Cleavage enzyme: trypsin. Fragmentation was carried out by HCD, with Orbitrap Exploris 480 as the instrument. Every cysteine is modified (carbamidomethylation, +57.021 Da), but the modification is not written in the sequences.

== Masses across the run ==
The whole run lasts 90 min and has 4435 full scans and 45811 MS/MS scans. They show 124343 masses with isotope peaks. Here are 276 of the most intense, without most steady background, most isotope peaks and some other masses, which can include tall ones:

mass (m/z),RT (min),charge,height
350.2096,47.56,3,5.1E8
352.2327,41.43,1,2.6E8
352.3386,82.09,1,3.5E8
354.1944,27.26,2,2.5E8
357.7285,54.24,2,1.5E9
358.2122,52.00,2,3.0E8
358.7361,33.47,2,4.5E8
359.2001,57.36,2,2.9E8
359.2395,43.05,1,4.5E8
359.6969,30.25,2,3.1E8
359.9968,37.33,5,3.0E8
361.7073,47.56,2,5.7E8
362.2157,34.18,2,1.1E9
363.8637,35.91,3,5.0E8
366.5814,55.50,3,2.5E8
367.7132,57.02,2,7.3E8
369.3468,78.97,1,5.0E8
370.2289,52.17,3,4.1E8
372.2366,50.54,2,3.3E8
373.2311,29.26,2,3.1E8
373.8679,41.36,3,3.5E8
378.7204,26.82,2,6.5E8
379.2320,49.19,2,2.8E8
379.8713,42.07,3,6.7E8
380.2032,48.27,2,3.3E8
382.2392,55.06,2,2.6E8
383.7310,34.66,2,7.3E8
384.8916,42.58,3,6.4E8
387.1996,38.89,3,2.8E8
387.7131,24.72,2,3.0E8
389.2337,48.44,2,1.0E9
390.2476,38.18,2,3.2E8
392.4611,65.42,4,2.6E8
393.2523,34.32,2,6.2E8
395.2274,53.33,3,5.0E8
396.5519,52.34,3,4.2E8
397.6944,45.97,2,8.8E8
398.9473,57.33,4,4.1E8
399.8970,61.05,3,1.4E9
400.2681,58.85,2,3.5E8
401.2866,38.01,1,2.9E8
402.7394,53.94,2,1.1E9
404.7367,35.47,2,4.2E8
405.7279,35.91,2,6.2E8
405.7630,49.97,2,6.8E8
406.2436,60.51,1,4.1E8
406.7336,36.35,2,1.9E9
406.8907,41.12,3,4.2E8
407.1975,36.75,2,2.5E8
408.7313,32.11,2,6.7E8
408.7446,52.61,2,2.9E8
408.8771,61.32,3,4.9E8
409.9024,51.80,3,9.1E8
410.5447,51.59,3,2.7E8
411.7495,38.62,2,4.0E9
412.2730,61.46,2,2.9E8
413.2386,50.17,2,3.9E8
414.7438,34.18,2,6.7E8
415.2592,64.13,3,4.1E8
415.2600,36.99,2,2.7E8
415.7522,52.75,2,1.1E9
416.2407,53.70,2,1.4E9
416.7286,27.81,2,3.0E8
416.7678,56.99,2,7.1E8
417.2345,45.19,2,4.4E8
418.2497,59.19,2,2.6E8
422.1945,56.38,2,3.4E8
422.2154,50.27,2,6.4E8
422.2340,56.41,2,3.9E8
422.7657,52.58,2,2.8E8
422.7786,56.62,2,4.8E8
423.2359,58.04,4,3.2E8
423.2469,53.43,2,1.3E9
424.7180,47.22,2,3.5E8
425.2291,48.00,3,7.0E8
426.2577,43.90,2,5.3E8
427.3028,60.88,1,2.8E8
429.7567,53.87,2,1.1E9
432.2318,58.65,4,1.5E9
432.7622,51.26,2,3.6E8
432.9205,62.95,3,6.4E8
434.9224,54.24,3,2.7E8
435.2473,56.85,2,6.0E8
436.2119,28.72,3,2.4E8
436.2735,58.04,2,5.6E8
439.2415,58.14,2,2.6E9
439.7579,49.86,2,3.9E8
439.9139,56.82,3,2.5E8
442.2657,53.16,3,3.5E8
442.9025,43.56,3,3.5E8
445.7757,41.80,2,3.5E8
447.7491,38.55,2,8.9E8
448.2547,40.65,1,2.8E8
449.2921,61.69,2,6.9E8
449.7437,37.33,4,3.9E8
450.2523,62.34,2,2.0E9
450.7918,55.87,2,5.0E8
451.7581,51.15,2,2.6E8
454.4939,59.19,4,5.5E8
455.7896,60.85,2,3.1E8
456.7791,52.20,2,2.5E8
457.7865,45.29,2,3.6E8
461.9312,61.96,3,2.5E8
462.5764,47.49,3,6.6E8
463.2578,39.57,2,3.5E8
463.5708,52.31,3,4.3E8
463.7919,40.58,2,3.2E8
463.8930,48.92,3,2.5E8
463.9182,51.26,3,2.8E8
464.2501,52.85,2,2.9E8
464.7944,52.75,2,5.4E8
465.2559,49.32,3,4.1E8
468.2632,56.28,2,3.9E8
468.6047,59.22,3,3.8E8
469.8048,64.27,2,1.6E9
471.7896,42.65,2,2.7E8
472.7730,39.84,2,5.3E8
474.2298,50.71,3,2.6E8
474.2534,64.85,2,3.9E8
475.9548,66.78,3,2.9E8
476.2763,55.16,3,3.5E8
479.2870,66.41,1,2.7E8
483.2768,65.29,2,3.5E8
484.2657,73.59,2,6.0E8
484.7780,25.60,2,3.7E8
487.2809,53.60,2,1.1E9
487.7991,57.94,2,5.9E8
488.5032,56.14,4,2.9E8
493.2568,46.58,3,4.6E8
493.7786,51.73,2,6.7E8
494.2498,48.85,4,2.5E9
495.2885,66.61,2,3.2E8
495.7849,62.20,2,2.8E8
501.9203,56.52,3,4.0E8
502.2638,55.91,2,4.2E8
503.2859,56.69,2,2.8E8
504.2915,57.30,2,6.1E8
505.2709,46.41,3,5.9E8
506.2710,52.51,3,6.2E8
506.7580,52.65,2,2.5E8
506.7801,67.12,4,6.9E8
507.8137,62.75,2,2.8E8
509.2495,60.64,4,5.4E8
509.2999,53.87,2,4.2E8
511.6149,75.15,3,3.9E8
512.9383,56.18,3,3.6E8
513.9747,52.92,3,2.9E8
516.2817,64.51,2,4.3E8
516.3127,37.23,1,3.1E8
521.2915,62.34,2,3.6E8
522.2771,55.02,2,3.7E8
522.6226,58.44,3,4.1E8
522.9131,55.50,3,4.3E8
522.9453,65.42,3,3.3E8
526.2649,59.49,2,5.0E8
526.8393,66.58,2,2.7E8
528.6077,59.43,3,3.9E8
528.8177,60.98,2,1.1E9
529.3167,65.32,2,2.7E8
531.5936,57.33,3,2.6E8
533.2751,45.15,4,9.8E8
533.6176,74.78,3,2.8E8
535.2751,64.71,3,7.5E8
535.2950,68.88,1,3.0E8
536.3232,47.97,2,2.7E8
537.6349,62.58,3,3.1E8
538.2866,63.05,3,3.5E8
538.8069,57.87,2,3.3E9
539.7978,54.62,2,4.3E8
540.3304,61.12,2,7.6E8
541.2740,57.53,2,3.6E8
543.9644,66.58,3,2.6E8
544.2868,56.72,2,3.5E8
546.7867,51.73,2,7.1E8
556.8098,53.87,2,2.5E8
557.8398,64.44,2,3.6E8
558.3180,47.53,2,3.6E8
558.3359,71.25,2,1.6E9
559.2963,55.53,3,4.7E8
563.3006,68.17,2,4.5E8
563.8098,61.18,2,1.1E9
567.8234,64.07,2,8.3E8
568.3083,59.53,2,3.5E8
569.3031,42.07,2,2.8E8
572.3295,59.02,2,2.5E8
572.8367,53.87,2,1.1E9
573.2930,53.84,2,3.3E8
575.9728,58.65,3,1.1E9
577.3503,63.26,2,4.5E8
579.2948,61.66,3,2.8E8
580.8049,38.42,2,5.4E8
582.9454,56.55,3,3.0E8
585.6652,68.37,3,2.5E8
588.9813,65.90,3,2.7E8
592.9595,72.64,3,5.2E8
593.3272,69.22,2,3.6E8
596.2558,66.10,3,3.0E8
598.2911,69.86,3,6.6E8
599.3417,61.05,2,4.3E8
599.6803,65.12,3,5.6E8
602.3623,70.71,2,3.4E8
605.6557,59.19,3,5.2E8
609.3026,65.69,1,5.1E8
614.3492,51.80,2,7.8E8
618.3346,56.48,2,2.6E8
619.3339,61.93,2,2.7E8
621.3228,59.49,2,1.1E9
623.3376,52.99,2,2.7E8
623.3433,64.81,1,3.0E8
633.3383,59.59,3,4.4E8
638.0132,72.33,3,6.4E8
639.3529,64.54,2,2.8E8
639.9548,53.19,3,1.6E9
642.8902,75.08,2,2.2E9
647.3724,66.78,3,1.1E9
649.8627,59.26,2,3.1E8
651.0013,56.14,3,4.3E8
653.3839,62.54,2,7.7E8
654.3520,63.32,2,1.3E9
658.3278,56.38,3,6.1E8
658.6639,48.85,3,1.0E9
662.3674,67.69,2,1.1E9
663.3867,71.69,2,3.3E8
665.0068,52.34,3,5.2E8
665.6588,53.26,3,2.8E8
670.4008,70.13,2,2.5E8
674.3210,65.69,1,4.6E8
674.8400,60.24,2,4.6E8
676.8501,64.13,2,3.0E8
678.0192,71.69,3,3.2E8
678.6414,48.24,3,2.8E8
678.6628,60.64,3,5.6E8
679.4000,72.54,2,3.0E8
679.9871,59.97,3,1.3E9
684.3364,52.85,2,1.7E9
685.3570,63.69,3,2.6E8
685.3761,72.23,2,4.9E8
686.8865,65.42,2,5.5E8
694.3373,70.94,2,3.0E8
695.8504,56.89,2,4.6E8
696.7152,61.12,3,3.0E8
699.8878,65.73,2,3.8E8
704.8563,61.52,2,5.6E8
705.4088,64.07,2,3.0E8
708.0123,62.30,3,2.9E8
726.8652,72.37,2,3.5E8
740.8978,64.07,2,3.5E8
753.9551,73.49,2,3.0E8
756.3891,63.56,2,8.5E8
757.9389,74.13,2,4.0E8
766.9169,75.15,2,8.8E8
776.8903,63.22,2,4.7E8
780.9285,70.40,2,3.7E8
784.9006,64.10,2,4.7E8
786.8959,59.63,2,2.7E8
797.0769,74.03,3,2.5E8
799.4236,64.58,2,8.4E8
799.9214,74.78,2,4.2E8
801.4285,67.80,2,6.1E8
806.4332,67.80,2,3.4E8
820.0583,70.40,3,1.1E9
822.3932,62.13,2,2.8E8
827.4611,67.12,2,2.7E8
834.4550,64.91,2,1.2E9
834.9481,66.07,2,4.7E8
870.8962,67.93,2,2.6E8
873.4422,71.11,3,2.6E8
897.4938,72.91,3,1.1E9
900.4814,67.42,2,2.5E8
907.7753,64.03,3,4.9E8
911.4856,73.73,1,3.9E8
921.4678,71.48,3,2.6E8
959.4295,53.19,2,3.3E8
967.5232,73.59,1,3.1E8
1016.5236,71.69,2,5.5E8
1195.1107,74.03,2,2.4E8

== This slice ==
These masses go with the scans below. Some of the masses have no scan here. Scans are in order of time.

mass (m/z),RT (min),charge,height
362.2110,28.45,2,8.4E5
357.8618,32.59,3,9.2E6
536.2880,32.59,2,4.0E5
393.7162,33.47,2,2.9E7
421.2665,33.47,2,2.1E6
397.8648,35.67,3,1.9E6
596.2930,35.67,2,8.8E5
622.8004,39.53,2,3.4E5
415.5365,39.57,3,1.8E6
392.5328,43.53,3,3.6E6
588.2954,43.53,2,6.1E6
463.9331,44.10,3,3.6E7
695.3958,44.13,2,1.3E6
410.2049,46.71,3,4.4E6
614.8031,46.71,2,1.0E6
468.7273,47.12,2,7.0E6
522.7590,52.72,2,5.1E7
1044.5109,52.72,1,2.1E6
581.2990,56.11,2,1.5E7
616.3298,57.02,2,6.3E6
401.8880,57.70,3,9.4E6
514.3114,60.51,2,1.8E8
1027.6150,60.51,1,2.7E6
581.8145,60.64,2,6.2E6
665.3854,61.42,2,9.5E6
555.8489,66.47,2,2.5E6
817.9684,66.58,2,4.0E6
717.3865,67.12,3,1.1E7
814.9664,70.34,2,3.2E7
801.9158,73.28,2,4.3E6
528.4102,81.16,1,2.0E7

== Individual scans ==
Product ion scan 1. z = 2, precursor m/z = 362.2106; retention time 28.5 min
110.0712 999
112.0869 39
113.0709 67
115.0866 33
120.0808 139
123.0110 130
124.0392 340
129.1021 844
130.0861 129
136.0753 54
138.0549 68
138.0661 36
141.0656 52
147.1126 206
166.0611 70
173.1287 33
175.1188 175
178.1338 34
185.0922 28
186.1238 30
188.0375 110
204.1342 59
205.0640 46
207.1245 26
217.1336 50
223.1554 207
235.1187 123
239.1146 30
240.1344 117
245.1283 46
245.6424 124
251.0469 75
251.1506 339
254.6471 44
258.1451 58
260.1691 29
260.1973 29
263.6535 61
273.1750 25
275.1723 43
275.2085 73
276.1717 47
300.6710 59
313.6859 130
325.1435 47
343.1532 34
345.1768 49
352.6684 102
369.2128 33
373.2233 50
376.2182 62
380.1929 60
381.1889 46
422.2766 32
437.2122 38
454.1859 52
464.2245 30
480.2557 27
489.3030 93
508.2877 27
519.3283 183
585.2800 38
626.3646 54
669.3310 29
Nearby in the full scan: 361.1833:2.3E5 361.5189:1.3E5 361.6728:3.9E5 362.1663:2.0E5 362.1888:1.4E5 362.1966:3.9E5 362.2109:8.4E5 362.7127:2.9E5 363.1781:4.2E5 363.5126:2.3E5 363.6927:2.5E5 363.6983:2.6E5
Match: PHLTAGK (near certain, 99%)
Assignments: [(147.1126, "y1"), (204.1342, "y2"), (275.1723, "y3"), (376.2182, "y4"), (489.3030, "y5"), (626.3646, "y6"), (313.6859, "y6++"), (235.1187, "b2"), (129.1021, "y1-H2O"), (130.0861, "y1-NH3"), (186.1238, "y2-H2O"), (258.1451, "y3-NH3"), (207.1245, "a2"), (110.0712, "Imm-H")]

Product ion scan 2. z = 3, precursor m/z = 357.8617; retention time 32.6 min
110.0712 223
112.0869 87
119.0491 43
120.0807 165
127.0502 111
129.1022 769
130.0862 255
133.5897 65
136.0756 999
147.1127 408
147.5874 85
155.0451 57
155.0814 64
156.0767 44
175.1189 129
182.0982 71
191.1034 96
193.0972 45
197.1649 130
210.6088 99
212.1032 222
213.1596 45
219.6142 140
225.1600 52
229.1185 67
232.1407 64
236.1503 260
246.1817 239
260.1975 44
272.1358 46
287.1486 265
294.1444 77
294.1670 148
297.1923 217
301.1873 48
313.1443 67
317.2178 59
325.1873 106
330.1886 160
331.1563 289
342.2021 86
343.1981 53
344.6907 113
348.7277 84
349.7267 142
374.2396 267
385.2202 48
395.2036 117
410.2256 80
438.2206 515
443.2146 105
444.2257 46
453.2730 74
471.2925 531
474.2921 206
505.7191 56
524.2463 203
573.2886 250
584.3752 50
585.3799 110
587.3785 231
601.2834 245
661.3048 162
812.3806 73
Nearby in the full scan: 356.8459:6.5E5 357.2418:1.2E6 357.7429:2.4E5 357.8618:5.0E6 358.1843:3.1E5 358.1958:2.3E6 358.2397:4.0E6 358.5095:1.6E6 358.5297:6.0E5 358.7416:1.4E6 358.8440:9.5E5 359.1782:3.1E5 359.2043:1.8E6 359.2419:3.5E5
Match: RHSGYPGGLK (near certain, 99%)
Assignments: [(147.1127, "y1"), (260.1975, "y2"), (317.2178, "y3"), (374.2396, "y4"), (471.2925, "y5"), (236.1503, "y5++"), (294.1670, "b2"), (147.5874, "b2++"), (191.1034, "b3++"), (438.2206, "b4"), (219.6142, "b4++"), (601.2834, "b5"), (812.3806, "b8"), (129.1022, "y1-H2O"), (130.0862, "y1-NH3"), (182.0982, "b3-H2O++"), (210.6088, "b4-H2O++"), (410.2256, "a4"), (573.2886, "a5"), (155.0814, "internal PG"), (212.1032, "internal PGG"), (325.1873, "internal PGGL"), (110.0712, "Imm-H"), (112.0869, "Imm-R-NH3"), (136.0756, "Imm-Y")]

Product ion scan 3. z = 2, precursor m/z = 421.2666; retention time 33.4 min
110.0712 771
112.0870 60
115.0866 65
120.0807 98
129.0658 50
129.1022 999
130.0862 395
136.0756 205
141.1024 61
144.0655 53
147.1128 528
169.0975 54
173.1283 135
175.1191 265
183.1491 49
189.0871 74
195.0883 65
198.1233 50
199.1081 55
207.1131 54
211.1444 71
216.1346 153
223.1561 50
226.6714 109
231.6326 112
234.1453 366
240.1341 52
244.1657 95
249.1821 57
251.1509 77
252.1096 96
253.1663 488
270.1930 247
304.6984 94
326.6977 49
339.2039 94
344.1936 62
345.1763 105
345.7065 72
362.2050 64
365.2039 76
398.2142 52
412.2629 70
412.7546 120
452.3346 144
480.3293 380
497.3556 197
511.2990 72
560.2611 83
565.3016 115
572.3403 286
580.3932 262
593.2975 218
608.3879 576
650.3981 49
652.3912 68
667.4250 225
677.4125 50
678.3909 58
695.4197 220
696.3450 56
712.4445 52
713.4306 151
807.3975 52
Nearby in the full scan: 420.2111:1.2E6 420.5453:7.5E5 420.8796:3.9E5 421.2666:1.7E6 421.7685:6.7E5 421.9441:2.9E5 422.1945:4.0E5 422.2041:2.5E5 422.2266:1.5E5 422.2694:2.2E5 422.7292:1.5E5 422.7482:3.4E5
Match: IRPLQSK (very likely, 90%)
Assignments: [(147.1128, "y1"), (234.1453, "y2"), (362.2050, "y3"), (572.3403, "y5"), (270.1930, "b2"), (480.3293, "b4"), (608.3879, "b5"), (304.6984, "b5++"), (695.4197, "b6"), (129.1022, "y1-H2O"), (130.0862, "y1-NH3"), (216.1346, "y2-H2O"), (344.1936, "y3-H2O"), (345.1763, "y3-NH3"), (253.1663, "b2-NH3"), (677.4125, "b6-H2O"), (678.3909, "b6-NH3"), (452.3346, "a4"), (580.3932, "a5"), (667.4250, "a6"), (412.2629, "p-H2O++"), (412.7546, "p-NH3++"), (183.1491, "internal PL-CO"), (211.1444, "internal PL"), (339.2039, "internal PLQ"), (112.0870, "Imm-R-NH3")]

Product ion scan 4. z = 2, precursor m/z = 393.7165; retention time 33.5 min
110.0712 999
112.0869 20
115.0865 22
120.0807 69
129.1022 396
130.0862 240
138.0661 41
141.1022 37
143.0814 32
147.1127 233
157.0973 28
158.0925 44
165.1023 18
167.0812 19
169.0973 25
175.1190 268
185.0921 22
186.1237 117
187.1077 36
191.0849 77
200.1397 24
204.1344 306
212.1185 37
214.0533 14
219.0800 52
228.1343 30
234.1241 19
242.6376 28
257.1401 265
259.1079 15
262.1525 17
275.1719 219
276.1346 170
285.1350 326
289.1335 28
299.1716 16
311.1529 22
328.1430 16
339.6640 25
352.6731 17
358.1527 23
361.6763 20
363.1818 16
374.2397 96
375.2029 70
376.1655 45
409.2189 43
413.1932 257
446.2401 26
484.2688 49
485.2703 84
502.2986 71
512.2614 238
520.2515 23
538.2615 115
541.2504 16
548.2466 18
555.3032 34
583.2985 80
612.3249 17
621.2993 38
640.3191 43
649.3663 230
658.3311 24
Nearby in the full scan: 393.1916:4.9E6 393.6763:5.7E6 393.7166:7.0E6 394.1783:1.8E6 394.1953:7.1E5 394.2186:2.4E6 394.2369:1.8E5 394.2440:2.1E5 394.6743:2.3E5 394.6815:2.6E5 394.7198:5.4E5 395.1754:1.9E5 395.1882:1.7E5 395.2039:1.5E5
Match: HFQVAGK (near certain, 99%)
Assignments: [(147.1127, "y1"), (204.1344, "y2"), (275.1719, "y3"), (374.2397, "y4"), (502.2986, "y5"), (649.3663, "y6"), (285.1350, "b2"), (413.1932, "b3"), (512.2614, "b4"), (583.2985, "b5"), (640.3191, "b6"), (129.1022, "y1-H2O"), (130.0862, "y1-NH3"), (186.1237, "y2-H2O"), (187.1077, "y2-NH3"), (485.2703, "y5-NH3"), (257.1401, "a2"), (484.2688, "a4"), (555.3032, "a5"), (612.3249, "a6"), (200.1397, "internal QV-CO"), (228.1343, "internal QV"), (276.1346, "internal FQ"), (299.1716, "internal QVA"), (375.2029, "internal FQV"), (446.2401, "internal FQVA"), (110.0712, "Imm-H"), (120.0807, "Imm-F")]

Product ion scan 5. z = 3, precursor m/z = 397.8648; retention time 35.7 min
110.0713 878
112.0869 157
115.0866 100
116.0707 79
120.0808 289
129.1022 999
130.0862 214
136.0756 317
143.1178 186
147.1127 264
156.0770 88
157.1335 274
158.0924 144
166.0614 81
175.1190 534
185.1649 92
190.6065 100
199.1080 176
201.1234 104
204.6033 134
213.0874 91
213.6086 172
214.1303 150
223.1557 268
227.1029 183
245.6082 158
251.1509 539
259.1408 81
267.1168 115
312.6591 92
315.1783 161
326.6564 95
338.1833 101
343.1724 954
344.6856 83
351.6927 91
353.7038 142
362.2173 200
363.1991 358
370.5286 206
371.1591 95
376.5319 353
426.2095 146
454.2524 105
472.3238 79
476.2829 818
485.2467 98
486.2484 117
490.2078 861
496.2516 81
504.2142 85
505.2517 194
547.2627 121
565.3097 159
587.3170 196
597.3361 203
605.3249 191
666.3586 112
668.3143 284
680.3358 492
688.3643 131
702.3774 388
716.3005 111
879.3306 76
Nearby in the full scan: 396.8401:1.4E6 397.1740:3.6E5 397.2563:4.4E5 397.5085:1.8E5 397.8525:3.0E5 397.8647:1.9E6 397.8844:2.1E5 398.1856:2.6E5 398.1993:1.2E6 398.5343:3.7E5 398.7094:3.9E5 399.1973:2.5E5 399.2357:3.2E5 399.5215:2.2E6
Match: RGEM[Oxidation]PELSTR (near certain, 99%)
Assignments: [(175.1190, "y1"), (363.1991, "y3"), (476.2829, "y4"), (605.3249, "y5"), (702.3774, "y6"), (351.6927, "y6++"), (214.1303, "b2"), (343.1724, "b3"), (490.2078, "b4"), (245.6082, "b4++"), (716.3005, "b6"), (158.0924, "y1-NH3"), (259.1408, "y2-NH3"), (587.3170, "y5-H2O"), (426.2095, "b4-CH4SO"), (315.1783, "a3"), (376.5319, "p-CH4SO+++"), (112.0869, "Imm-R-NH3")]

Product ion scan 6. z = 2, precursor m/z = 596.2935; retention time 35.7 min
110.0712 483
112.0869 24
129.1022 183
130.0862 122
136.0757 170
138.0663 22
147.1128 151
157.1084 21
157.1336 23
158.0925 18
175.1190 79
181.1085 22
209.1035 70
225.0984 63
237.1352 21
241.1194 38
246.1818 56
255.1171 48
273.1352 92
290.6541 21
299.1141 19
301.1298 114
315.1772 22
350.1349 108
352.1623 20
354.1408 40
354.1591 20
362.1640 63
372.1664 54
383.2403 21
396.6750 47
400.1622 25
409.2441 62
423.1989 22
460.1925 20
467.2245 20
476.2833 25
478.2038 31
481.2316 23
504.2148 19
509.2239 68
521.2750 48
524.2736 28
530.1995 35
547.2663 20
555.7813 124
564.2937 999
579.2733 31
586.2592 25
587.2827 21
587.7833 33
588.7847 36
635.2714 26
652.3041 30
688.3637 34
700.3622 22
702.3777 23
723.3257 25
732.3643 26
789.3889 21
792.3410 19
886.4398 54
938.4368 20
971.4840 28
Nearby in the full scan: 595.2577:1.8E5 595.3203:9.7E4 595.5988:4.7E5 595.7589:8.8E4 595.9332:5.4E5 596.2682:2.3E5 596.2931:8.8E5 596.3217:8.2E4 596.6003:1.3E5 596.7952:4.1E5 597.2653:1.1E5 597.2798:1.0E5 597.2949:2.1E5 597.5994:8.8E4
Same neutral mass as scan 5, in a different charge state and at about the same time. The peaks in common include scan 5's y1, y4 and y6.
Match: RGEM[Oxidation]PELSTR (very likely, 90%)
Assignments: [(175.1190, "y1"), (476.2833, "y4"), (702.3777, "y6"), (157.1084, "y1-H2O"), (158.0925, "y1-NH3"), (971.4840, "y9-CH4SO"), (652.3041, "b6-CH4SO"), (315.1772, "a3"), (564.2937, "p-CH4SO++"), (587.2827, "p-H2O++"), (587.7833, "p-NH3++"), (112.0869, "Imm-R-NH3")]

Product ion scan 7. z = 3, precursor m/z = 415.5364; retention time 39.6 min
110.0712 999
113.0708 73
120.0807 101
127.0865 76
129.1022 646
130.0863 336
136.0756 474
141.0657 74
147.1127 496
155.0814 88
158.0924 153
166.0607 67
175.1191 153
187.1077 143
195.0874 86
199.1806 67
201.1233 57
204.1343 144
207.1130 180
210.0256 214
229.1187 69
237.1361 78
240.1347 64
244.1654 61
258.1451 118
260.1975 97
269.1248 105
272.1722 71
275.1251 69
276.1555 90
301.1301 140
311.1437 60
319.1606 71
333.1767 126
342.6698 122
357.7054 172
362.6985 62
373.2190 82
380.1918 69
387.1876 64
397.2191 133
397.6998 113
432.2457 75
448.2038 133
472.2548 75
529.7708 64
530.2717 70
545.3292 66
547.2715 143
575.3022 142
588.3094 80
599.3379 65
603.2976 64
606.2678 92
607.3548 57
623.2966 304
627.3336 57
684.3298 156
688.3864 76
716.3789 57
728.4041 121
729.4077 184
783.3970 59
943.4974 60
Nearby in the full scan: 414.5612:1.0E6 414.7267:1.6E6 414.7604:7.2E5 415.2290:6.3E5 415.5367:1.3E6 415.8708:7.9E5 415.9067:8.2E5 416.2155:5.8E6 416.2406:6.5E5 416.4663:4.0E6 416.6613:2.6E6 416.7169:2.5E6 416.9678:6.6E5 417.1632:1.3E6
Match: NSAM[Oxidation]HLGLEEK (very likely, 90%)
Assignments: [(147.1127, "y1"), (276.1555, "y2"), (575.3022, "y5"), (688.3864, "y6"), (129.1022, "y1-H2O"), (130.0863, "y1-NH3"), (258.1451, "y2-H2O"), (387.1876, "y3-H2O"), (110.0712, "Imm-H")]
Looks chimeric with: AYHHGTVLVHVDGEK, 4+, precursor 416.22. Ions: y3 333.1767, y4 448.2038, y5 547.2715, y6 684.3298, y7 783.3970

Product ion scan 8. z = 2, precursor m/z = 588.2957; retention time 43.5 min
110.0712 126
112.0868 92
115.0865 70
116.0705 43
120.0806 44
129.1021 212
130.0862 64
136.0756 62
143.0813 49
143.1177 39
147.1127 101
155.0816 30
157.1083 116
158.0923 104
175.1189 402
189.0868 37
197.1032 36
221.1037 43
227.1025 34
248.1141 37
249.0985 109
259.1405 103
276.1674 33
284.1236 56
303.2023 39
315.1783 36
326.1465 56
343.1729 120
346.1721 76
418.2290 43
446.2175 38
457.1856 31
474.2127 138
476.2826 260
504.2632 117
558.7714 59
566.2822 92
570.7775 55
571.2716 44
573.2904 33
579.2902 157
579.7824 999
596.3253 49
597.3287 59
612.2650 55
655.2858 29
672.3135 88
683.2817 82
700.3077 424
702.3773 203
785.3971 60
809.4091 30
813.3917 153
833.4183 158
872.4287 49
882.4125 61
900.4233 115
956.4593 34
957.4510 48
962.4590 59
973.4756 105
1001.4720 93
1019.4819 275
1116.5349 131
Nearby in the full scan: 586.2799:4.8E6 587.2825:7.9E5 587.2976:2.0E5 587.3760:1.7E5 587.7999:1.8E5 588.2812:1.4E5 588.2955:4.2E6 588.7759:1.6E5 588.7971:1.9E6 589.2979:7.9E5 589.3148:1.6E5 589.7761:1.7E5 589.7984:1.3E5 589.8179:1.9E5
Relative to scan 6, the neutral mass is about 16.00 Da lighter. Shared peaks include scan 6's y1, y4 and y6.
Match: RGEMPELSTR (near certain, 99%)
Assignments: [(175.1189, "y1"), (276.1674, "y2"), (476.2826, "y4"), (702.3773, "y6"), (833.4183, "y7"), (962.4590, "y8"), (1019.4819, "y9"), (343.1729, "b3"), (474.2127, "b4"), (700.3077, "b6"), (813.3917, "b7"), (900.4233, "b8"), (1001.4720, "b9"), (157.1083, "y1-H2O"), (158.0923, "y1-NH3"), (259.1405, "y2-NH3"), (346.1721, "y3-NH3"), (197.1032, "b2-NH3"), (326.1465, "b3-NH3"), (457.1856, "b4-NH3"), (683.2817, "b6-NH3"), (882.4125, "b8-H2O"), (315.1783, "a3"), (446.2175, "a4"), (672.3135, "a6"), (785.3971, "a7"), (872.4287, "a8"), (973.4756, "a9"), (579.2902, "p-H2O++"), (579.7824, "p-NH3++"), (189.0868, "internal ST"), (227.1025, "internal PE"), (112.0868, "Imm-R-NH3")]

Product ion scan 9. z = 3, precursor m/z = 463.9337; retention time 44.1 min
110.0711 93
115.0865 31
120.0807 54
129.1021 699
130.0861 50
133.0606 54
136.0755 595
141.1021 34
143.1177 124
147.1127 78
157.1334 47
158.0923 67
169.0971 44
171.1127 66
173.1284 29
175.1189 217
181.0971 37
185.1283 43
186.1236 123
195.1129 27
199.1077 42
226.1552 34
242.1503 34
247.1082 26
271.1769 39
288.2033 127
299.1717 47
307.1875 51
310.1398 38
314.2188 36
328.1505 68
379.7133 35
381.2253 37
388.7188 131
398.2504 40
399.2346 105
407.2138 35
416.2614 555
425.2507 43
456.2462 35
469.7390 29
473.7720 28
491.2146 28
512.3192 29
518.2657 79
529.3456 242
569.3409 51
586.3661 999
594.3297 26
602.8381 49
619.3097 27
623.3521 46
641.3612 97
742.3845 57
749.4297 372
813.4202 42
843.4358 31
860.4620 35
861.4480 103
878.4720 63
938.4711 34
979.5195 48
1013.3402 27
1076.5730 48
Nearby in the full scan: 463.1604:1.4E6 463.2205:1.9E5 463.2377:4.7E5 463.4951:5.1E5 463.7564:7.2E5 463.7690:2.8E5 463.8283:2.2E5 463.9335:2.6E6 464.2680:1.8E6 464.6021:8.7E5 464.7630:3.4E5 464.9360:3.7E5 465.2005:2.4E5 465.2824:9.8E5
Match: GKKPTEYGIQLR (near certain, 99%)
Assignments: [(175.1189, "y1"), (288.2033, "y2"), (416.2614, "y3"), (529.3456, "y4"), (586.3661, "y5"), (749.4297, "y6"), (878.4720, "y7"), (979.5195, "y8"), (1076.5730, "y9"), (602.8381, "y10++"), (186.1236, "b2"), (314.2188, "b3"), (512.3192, "b5"), (641.3612, "b6"), (861.4480, "b8"), (158.0923, "y1-NH3"), (271.1769, "y2-NH3"), (398.2504, "y3-H2O"), (399.2346, "y3-NH3"), (569.3409, "y5-NH3"), (860.4620, "y7-H2O"), (594.3297, "y10-NH3++"), (169.0971, "b2-NH3"), (623.3521, "b6-H2O"), (843.4358, "b8-H2O"), (143.1177, "internal GI-CO"), (171.1127, "internal GI"), (181.0971, "internal PT-H2O"), (199.1077, "internal PT"), (226.1552, "internal KP"), (242.1503, "internal IQ"), (299.1717, "internal GIQ"), (310.1398, "internal PTE-H2O"), (328.1505, "internal PTE"), (456.2462, "internal KPTE"), (491.2146, "internal PTEY"), (136.0755, "Imm-Y")]

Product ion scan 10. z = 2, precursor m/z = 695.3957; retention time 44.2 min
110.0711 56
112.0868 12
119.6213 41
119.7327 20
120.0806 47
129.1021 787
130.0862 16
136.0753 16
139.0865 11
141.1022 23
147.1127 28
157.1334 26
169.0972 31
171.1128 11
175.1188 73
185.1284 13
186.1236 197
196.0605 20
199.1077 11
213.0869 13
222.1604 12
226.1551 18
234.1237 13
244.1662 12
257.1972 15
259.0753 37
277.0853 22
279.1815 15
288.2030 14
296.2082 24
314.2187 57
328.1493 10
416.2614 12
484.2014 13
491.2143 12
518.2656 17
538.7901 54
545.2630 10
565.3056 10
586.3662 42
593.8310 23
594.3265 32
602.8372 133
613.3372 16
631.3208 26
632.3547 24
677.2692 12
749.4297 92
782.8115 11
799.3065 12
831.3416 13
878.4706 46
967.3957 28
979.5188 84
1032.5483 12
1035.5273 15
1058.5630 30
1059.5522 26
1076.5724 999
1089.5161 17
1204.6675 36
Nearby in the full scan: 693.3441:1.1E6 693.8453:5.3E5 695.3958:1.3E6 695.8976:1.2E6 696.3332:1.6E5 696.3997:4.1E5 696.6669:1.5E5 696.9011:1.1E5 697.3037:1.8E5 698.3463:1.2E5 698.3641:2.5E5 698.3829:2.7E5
The same neutral mass as scan 9, in a different charge state and at about the same time. Recurring here: that scan's y2, y3, y5, y6, y7, y8, y9 and y10++.
Match: GKKPTEYGIQLR (near certain, 99%)
Assignments: [(175.1188, "y1"), (288.2030, "y2"), (416.2614, "y3"), (586.3662, "y5"), (749.4297, "y6"), (878.4706, "y7"), (979.5188, "y8"), (1076.5724, "y9"), (538.7901, "y9++"), (1204.6675, "y10"), (602.8372, "y10++"), (186.1236, "b2"), (314.2187, "b3"), (1058.5630, "y9-H2O"), (1059.5522, "y9-NH3"), (593.8310, "y10-H2O++"), (594.3265, "y10-NH3++"), (169.0972, "b2-NH3"), (296.2082, "b3-H2O"), (171.1128, "internal GI"), (199.1077, "internal PT"), (226.1551, "internal KP"), (257.1972, "internal KK"), (328.1493, "internal PTE"), (491.2143, "internal PTEY"), (112.0868, "Imm-R-NH3"), (136.0753, "Imm-Y")]

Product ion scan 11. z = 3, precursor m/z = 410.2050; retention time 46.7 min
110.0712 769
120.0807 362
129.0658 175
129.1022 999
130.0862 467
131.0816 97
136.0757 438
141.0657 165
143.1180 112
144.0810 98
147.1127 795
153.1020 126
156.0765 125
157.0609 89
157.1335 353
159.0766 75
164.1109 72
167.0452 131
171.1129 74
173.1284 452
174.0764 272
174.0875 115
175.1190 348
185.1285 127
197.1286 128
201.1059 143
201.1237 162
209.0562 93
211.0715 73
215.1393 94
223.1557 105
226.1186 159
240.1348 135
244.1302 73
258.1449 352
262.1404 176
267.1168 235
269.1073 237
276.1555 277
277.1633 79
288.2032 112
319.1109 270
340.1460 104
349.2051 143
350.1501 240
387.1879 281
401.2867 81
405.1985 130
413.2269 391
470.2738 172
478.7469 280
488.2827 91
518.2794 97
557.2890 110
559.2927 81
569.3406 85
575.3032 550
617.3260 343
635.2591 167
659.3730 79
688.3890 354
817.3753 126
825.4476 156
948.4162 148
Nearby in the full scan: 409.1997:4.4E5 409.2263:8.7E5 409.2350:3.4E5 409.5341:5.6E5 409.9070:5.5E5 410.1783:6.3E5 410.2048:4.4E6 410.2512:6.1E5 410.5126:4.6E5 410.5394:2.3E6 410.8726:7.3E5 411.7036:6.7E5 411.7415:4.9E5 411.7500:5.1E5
Against scan 7, this peptide measures about 15.99 Da lighter. Recurring here: scan 7's y1, y2, y5 and y6.
Match: NSAMHLGLEEK (near certain, 99%)
Assignments: [(147.1127, "y1"), (276.1555, "y2"), (405.1985, "y3"), (518.2794, "y4"), (575.3032, "y5"), (688.3890, "y6"), (825.4476, "y7"), (413.2269, "y7++"), (478.7469, "y8++"), (129.1022, "y1-H2O"), (130.0862, "y1-NH3"), (258.1449, "y2-H2O"), (387.1879, "y3-H2O"), (557.2890, "y5-H2O"), (174.0875, "a2"), (340.1460, "internal AMH"), (110.0712, "Imm-H")]

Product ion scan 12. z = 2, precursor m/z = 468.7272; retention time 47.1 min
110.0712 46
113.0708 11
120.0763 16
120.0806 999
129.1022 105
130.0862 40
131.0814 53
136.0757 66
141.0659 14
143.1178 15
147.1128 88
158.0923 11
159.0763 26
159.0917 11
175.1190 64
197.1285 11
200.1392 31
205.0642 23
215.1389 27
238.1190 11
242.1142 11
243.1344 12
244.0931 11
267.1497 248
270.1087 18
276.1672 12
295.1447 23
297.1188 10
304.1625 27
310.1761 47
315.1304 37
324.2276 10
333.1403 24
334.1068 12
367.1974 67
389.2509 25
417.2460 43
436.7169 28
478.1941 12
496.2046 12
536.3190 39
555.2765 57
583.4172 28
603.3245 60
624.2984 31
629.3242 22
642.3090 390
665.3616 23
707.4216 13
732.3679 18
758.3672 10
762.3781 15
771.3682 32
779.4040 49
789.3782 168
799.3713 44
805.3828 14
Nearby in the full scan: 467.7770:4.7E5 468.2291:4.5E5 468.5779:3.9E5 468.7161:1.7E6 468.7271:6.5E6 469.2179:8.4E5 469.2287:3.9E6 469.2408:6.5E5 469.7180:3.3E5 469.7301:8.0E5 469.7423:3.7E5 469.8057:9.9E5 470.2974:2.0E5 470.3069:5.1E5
Match: FFSSTGYK (near certain, 99%)
Assignments: [(147.1128, "y1"), (310.1761, "y2"), (367.1974, "y3"), (555.2765, "y5"), (642.3090, "y6"), (789.3782, "y7"), (295.1447, "b2"), (129.1022, "y1-H2O"), (130.0862, "y1-NH3"), (624.2984, "y6-H2O"), (771.3682, "y7-H2O"), (267.1497, "a2"), (131.0814, "internal TG-CO"), (141.0659, "internal TG-H2O"), (159.0763, "internal TG"), (333.1403, "internal SSTG"), (120.0806, "Imm-F"), (136.0757, "Imm-Y")]
Looks chimeric with: M[Oxidation]GEWIER, 2+, precursor 468.72. Ions: y1 175.1190, b2 205.0642, y2 304.1625, b3 334.1068, y3 417.2460, y4 603.3245, y5 732.3679

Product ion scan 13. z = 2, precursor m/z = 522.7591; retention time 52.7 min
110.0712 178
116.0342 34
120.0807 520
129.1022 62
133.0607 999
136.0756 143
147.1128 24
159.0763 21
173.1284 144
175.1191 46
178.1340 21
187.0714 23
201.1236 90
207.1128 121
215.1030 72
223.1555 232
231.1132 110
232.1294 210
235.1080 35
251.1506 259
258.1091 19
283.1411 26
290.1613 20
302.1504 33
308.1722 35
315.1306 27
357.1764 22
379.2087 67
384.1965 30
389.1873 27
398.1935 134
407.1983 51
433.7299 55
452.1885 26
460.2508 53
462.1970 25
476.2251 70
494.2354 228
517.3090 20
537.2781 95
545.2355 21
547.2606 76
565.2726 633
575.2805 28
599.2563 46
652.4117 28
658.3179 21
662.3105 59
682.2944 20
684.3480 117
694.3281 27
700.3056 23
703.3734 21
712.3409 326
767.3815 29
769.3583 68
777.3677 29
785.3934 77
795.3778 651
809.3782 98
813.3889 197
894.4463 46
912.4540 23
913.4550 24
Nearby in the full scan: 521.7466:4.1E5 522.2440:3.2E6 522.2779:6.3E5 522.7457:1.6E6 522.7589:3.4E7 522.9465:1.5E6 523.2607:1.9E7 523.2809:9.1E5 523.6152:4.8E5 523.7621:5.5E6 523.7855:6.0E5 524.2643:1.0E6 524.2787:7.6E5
Match: HIGADAFTVN (near certain, 99%)
Assignments: [(133.0607, "y1"), (232.1294, "y2"), (251.1506, "b2"), (308.1722, "b3"), (379.2087, "b4"), (494.2354, "b5"), (565.2726, "b6"), (283.1411, "b6++"), (712.3409, "b7"), (813.3889, "b8"), (407.1983, "b8++"), (912.4540, "b9"), (116.0342, "y1-NH3"), (215.1030, "y2-NH3"), (290.1613, "b3-H2O"), (476.2251, "b5-H2O"), (547.2606, "b6-H2O"), (694.3281, "b7-H2O"), (795.3778, "b8-H2O"), (398.1935, "b8-H2O++"), (894.4463, "b9-H2O"), (223.1555, "a2"), (537.2781, "a6"), (684.3480, "a7"), (785.3934, "a8"), (159.0763, "internal AD-CO"), (173.1284, "internal TV-CO"), (187.0714, "internal AD"), (201.1236, "internal TV"), (258.1091, "internal ADA"), (315.1306, "internal GADA"), (357.1764, "internal IGAD"), (110.0712, "Imm-H"), (120.0807, "Imm-F"), (913.4550, "b9 M+1")]

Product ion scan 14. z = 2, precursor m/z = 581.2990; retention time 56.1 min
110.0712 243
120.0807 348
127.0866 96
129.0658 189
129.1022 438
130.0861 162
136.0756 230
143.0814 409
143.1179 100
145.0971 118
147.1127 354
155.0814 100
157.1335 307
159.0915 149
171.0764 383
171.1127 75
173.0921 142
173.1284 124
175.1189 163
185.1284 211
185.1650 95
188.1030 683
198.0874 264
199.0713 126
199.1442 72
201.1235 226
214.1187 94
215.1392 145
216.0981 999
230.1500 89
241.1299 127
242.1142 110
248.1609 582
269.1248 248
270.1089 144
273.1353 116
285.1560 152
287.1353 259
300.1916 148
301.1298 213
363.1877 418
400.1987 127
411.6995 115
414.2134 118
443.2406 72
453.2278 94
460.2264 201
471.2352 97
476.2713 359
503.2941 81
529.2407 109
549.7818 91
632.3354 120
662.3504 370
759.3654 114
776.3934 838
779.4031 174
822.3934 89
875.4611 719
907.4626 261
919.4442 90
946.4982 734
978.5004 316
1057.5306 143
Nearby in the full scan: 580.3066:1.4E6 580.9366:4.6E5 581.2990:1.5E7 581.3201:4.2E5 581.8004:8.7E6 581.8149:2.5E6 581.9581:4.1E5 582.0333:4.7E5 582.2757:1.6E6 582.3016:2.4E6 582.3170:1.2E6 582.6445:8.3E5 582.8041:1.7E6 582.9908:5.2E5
Match: NTAVNWLDTK (near certain, 99%)
Assignments: [(147.1127, "y1"), (248.1609, "y2"), (363.1877, "y3"), (476.2713, "y4"), (662.3504, "y5"), (776.3934, "y6"), (875.4611, "y7"), (946.4982, "y8"), (216.0981, "b2"), (287.1353, "b3"), (129.1022, "y1-H2O"), (130.0861, "y1-NH3"), (230.1500, "y2-H2O"), (759.3654, "y6-NH3"), (198.0874, "b2-H2O"), (199.0713, "b2-NH3"), (269.1248, "b3-H2O"), (270.1089, "b3-NH3"), (188.1030, "a2"), (143.1179, "internal AV-CO"), (145.0971, "internal TA-CO"), (155.0814, "internal TA-H2O"), (171.1127, "internal AV"), (173.0921, "internal TA"), (214.1187, "internal VN"), (273.1353, "internal NW-CO"), (285.1560, "internal AVN"), (301.1298, "internal NW"), (400.1987, "internal VNW"), (414.2134, "internal NWL"), (471.2352, "internal AVNW"), (529.2407, "internal NWLD"), (159.0915, "Imm-W")]

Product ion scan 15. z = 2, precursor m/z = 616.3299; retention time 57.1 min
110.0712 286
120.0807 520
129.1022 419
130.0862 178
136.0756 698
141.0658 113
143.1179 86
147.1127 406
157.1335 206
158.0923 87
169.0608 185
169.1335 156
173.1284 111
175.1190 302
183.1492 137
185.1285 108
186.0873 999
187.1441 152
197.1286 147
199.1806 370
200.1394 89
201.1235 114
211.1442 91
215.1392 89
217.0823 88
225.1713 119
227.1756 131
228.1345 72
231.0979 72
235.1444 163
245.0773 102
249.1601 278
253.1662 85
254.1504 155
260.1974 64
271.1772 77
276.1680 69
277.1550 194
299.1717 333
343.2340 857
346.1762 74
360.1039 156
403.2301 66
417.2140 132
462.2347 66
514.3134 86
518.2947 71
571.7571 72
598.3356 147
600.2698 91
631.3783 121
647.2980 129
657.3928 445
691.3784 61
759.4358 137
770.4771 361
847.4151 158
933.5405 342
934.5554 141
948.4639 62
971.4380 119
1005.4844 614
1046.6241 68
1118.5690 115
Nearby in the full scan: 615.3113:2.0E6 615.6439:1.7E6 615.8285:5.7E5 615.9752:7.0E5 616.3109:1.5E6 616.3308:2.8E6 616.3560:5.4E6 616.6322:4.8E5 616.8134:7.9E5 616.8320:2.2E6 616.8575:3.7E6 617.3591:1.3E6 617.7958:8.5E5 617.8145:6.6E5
Match: ILGTSIEDIDR (near certain, 99%)
Assignments: [(175.1190, "y1"), (403.2301, "y3"), (647.2980, "y5"), (847.4151, "y7"), (948.4639, "y8"), (1005.4844, "y9"), (1118.5690, "y10"), (227.1756, "b2"), (158.0923, "y1-NH3"), (199.1806, "a2")]

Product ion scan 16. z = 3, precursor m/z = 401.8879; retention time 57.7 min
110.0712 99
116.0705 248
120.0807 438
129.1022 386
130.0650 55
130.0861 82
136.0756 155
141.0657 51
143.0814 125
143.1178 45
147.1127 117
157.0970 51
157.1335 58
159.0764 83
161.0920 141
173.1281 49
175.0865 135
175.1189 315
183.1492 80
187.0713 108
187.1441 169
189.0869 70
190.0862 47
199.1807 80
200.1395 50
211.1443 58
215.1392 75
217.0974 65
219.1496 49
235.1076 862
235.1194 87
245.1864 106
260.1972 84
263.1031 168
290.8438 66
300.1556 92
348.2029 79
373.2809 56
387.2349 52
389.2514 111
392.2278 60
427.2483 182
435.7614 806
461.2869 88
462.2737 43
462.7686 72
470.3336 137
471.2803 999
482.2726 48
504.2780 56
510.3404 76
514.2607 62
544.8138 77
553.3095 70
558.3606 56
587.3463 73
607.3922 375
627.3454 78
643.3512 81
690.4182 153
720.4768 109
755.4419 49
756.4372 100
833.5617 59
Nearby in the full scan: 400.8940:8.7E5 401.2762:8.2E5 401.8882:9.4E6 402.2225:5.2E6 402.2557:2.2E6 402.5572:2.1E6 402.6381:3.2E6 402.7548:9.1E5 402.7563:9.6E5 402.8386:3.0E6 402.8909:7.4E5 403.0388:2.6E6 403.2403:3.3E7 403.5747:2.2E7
Match: DFAPIRDLTR (near certain, 99%)
Assignments: [(175.1189, "y1"), (389.2514, "y3"), (504.2780, "y4"), (387.2349, "y6++"), (435.7614, "y7++"), (290.8438, "y7+++"), (471.2803, "y8++"), (544.8138, "y9++"), (263.1031, "b2"), (643.3512, "y5-NH3"), (756.4372, "y6-NH3"), (427.2483, "y7-NH3++"), (462.2737, "y8-H2O++"), (462.7686, "y8-NH3++"), (235.1076, "a2"), (183.1492, "internal PI-CO"), (187.1441, "internal LT-CO"), (211.1443, "internal PI"), (215.1392, "internal LT"), (482.2726, "internal PIRD"), (120.0807, "Imm-F")]

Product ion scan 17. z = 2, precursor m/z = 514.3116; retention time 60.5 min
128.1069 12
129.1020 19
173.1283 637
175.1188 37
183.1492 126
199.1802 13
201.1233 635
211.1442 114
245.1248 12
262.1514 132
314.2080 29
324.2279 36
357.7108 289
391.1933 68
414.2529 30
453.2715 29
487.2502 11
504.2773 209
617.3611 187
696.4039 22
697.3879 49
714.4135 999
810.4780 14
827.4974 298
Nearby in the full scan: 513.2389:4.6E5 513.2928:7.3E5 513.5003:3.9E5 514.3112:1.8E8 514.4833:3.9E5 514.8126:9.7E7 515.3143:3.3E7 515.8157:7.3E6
Match: TVLPLIESR (near certain, 99%)
Assignments: [(175.1188, "y1"), (262.1514, "y2"), (391.1933, "y3"), (504.2773, "y4"), (617.3611, "y5"), (714.4135, "y6"), (357.7108, "y6++"), (827.4974, "y7"), (414.2529, "y7++"), (201.1233, "b2"), (314.2080, "b3"), (245.1248, "y2-NH3"), (487.2502, "y4-NH3"), (696.4039, "y6-H2O"), (697.3879, "y6-NH3"), (810.4780, "y7-NH3"), (173.1283, "a2"), (183.1492, "internal LP-CO"), (211.1442, "internal LP"), (324.2279, "internal LPL"), (453.2715, "internal PLIE")]

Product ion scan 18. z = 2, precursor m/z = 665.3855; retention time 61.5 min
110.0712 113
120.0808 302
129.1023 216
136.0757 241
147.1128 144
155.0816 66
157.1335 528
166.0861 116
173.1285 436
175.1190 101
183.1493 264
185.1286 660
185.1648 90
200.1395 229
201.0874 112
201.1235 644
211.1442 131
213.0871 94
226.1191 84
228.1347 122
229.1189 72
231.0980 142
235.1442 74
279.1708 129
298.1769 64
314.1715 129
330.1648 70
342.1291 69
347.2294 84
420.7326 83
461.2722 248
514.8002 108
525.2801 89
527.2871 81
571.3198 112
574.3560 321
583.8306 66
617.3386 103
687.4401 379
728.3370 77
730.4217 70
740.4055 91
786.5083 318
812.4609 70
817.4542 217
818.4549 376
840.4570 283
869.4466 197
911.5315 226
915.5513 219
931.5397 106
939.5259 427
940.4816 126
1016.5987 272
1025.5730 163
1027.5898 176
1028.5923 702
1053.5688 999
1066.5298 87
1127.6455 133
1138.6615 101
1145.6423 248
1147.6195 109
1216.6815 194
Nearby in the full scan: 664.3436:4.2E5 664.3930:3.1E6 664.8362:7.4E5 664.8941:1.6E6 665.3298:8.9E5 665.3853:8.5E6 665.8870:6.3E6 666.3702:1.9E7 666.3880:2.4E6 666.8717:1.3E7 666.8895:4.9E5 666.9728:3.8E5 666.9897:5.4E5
Match: IAETEVIINSIK (near certain, 99%)
Assignments: [(147.1128, "y1"), (347.2294, "y3"), (461.2722, "y4"), (574.3560, "y5"), (687.4401, "y6"), (786.5083, "y7"), (915.5513, "y8"), (1016.5987, "y9"), (1145.6423, "y10"), (1216.6815, "y11"), (185.1286, "b2"), (314.1715, "b3"), (129.1023, "y1-H2O"), (157.1335, "a2"), (330.1648, "internal TEV")]

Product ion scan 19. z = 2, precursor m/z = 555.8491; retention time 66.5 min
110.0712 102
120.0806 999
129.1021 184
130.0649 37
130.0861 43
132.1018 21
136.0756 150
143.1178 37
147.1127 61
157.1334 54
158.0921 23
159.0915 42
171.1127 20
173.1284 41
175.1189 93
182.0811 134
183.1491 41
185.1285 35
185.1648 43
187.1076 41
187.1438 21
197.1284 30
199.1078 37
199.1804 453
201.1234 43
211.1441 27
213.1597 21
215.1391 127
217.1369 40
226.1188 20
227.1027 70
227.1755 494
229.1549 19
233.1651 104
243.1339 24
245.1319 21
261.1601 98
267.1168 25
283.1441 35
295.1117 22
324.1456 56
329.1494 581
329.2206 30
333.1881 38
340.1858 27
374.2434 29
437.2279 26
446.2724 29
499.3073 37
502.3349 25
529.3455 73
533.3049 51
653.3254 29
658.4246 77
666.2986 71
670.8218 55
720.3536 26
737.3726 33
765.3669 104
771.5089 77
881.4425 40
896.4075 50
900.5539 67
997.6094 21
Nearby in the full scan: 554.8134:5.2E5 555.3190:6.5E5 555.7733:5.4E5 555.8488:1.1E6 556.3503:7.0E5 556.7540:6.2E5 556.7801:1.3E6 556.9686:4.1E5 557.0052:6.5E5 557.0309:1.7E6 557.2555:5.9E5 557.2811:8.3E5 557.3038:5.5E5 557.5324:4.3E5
Match: LPELGVTILR (very likely, 90%)
Assignments: [(175.1189, "y1"), (502.3349, "y4"), (658.4246, "y6"), (771.5089, "y7"), (900.5539, "y8"), (997.6094, "y9"), (499.3073, "y9++"), (211.1441, "b2"), (340.1858, "b3"), (158.0921, "y1-NH3"), (183.1491, "a2")]

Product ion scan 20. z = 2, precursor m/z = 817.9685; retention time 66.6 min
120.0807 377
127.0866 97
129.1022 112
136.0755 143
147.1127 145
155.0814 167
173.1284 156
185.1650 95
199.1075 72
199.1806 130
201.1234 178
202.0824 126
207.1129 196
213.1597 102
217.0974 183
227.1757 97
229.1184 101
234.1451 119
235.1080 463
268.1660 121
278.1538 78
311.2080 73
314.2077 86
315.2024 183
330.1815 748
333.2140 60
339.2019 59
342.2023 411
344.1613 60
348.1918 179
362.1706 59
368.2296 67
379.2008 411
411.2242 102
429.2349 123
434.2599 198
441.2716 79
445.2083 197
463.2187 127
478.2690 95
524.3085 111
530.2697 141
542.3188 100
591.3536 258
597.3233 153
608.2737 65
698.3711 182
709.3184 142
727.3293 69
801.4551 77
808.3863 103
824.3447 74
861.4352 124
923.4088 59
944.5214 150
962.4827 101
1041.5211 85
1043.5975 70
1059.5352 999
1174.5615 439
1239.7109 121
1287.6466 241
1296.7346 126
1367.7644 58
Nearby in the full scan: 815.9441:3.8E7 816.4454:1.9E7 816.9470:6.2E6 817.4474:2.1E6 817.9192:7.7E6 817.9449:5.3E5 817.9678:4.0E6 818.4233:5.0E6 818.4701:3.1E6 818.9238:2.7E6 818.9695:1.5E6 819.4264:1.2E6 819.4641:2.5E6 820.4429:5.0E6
Match: GPLAGPVVAATCILPAK (very likely, 90%)
Assignments: [(147.1127, "y1"), (315.2024, "y3"), (944.5214, "y9"), (1043.5975, "y10"), (1239.7109, "y12"), (1296.7346, "y13"), (1367.7644, "y14"), (155.0814, "b2"), (268.1660, "b3"), (339.2019, "b4"), (129.1022, "y1-H2O"), (201.1234, "y2-NH3"), (127.0866, "a2"), (311.2080, "a4")]
Looks chimeric with: FSILDPTYTYTVSK, 2+, precursor 817.92. Ions: y2 234.1451, b2 235.1080, y3 333.2140, b3 348.1918, y4 434.2599, y5 597.3233, y6 698.3711, y7 861.4352, y8 962.4827, y9 1059.5352, y10 1174.5615, y11 1287.6466

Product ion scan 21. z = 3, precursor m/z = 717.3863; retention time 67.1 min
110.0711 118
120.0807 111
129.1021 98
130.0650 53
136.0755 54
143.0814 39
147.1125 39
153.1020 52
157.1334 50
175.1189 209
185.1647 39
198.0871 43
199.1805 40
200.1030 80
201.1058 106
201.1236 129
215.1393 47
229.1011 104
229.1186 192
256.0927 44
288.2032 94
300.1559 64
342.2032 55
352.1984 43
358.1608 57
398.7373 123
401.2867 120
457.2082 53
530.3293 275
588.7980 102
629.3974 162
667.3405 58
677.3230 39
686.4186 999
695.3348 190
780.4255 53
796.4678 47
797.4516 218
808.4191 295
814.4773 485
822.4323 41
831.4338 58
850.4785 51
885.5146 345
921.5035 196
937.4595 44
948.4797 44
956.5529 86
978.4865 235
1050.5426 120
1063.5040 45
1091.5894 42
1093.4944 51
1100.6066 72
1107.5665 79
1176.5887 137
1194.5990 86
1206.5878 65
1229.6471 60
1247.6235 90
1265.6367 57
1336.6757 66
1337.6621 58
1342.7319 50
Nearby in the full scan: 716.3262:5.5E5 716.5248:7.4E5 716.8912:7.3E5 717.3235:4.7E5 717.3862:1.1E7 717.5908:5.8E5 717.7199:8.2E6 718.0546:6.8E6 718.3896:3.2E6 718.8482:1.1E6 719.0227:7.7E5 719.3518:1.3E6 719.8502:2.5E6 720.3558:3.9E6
Match: LDEVTHIIEGSAAQGVEILR (near certain, 99%)
Assignments: [(175.1189, "y1"), (288.2032, "y2"), (401.2867, "y3"), (530.3293, "y4"), (629.3974, "y5"), (686.4186, "y6"), (814.4773, "y7"), (885.5146, "y8"), (956.5529, "y9"), (1100.6066, "y11"), (1229.6471, "y12"), (1342.7319, "y13"), (229.1186, "b2"), (358.1608, "b3"), (695.3348, "b6"), (808.4191, "b7"), (921.5035, "b8"), (1050.5426, "b9"), (1107.5665, "b10"), (1194.5990, "b11"), (1265.6367, "b12"), (1336.6757, "b13"), (796.4678, "y7-H2O"), (797.4516, "y7-NH3"), (398.7373, "y7-H2O++"), (677.3230, "b6-H2O"), (1176.5887, "b11-H2O"), (588.7980, "b11-H2O++"), (1247.6235, "b12-H2O"), (201.1236, "a2"), (667.3405, "a6"), (780.4255, "a7"), (143.0814, "internal AA"), (200.1030, "internal AQ"), (300.1559, "internal IEG"), (342.2032, "internal VEI"), (352.1984, "internal THI"), (110.0711, "Imm-H")]

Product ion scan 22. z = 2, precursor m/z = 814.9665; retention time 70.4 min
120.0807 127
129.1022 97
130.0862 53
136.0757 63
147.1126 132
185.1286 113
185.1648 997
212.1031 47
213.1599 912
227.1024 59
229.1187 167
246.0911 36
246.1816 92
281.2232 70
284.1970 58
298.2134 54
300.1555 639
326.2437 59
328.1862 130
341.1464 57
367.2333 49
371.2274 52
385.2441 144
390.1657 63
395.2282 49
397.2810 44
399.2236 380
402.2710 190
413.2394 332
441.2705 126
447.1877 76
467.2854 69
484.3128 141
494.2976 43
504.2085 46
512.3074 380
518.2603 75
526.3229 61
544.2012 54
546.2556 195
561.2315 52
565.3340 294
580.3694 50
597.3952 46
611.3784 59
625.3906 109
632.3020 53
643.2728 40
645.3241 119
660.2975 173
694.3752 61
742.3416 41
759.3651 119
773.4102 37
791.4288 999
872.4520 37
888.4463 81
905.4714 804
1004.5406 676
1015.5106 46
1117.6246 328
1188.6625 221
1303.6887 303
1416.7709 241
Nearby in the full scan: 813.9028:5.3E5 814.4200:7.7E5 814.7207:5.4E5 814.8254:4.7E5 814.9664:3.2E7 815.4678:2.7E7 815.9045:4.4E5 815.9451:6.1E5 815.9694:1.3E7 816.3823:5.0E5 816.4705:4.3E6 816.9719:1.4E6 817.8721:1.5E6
Match: LVLDALVNPEYGVVK (near certain, 99%)
Assignments: [(147.1126, "y1"), (246.1816, "y2"), (402.2710, "y4"), (565.3340, "y5"), (694.3752, "y6"), (791.4288, "y7"), (905.4714, "y8"), (1004.5406, "y9"), (1117.6246, "y10"), (1188.6625, "y11"), (1303.6887, "y12"), (1416.7709, "y13"), (213.1599, "b2"), (326.2437, "b3"), (441.2705, "b4"), (512.3074, "b5"), (625.3906, "b6"), (129.1022, "y1-H2O"), (130.0862, "y1-NH3"), (385.2441, "y4-NH3"), (888.4463, "y8-NH3"), (494.2976, "b5-H2O"), (185.1648, "a2"), (484.3128, "a5"), (597.3952, "a6"), (185.1286, "internal AL"), (212.1031, "internal NP"), (227.1024, "internal PE"), (229.1187, "internal LD"), (284.1970, "internal ALV"), (300.1555, "internal LDA"), (328.1862, "internal VLD"), (341.1464, "internal NPE"), (390.1657, "internal PEY"), (399.2236, "internal VLDA"), (413.2394, "internal LDAL"), (447.1877, "internal PEYG"), (504.2085, "internal NPEY"), (546.2556, "internal PEYGV"), (645.3241, "internal PEYGVV"), (136.0757, "Imm-Y")]

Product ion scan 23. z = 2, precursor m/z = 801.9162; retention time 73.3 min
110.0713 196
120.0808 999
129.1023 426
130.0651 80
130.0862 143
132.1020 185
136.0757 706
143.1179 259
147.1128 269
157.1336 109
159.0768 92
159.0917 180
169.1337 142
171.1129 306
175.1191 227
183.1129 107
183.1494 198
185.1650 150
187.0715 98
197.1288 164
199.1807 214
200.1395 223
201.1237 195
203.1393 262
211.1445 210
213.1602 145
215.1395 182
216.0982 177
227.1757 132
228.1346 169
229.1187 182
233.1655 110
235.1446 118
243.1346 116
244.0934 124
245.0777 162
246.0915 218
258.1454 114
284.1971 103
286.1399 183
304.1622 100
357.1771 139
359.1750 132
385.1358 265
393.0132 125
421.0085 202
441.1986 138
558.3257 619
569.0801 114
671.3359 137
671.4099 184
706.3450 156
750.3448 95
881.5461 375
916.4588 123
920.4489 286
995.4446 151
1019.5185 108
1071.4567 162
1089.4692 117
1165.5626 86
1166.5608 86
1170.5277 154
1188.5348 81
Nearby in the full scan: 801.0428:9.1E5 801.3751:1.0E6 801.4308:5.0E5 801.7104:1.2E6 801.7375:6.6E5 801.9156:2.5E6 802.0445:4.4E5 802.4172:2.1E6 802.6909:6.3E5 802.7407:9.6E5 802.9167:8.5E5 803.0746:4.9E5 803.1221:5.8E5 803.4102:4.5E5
Match: ADVASNLTDDSVIVAL (very likely, 90%)
Assignments: [(132.1020, "y1"), (203.1393, "y2"), (187.0715, "b2"), (286.1399, "b3"), (357.1771, "b4"), (671.3359, "b7"), (1089.4692, "b11"), (1188.5348, "b12"), (284.1971, "y3-H2O"), (1071.4567, "b11-H2O"), (1170.5277, "b12-H2O"), (159.0768, "a2"), (258.1454, "a3")]

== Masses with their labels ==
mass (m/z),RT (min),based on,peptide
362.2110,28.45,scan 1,PHLTAGK
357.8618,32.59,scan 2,RHSGYPGGLK
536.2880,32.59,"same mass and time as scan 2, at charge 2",RHSGYPGGLK
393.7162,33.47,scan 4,HFQVAGK
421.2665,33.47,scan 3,IRPLQSK
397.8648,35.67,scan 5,RGEM[Oxidation]PELSTR
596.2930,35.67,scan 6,RGEM[Oxidation]PELSTR
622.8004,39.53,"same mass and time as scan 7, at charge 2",NSAM[Oxidation]HLGLEEK
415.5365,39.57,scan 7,NSAM[Oxidation]HLGLEEK
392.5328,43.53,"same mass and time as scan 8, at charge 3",RGEMPELSTR
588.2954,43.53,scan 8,RGEMPELSTR
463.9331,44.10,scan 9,GKKPTEYGIQLR
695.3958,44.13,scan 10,GKKPTEYGIQLR
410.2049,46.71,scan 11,NSAMHLGLEEK
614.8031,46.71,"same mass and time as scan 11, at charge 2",NSAMHLGLEEK
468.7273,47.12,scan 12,FFSSTGYK
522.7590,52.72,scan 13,HIGADAFTVN
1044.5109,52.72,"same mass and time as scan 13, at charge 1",HIGADAFTVN
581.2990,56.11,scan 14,NTAVNWLDTK
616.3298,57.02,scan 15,ILGTSIEDIDR
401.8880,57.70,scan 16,DFAPIRDLTR
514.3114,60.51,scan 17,TVLPLIESR
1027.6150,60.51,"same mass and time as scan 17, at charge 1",TVLPLIESR
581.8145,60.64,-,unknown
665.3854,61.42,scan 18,IAETEVIINSIK
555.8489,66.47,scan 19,LPELGVTILR
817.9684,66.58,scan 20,GPLAGPVVAATCILPAK
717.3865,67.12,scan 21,LDEVTHIIEGSAAQGVEILR
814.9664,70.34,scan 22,LVLDALVNPEYGVVK
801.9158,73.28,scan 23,ADVASNLTDDSVIVAL
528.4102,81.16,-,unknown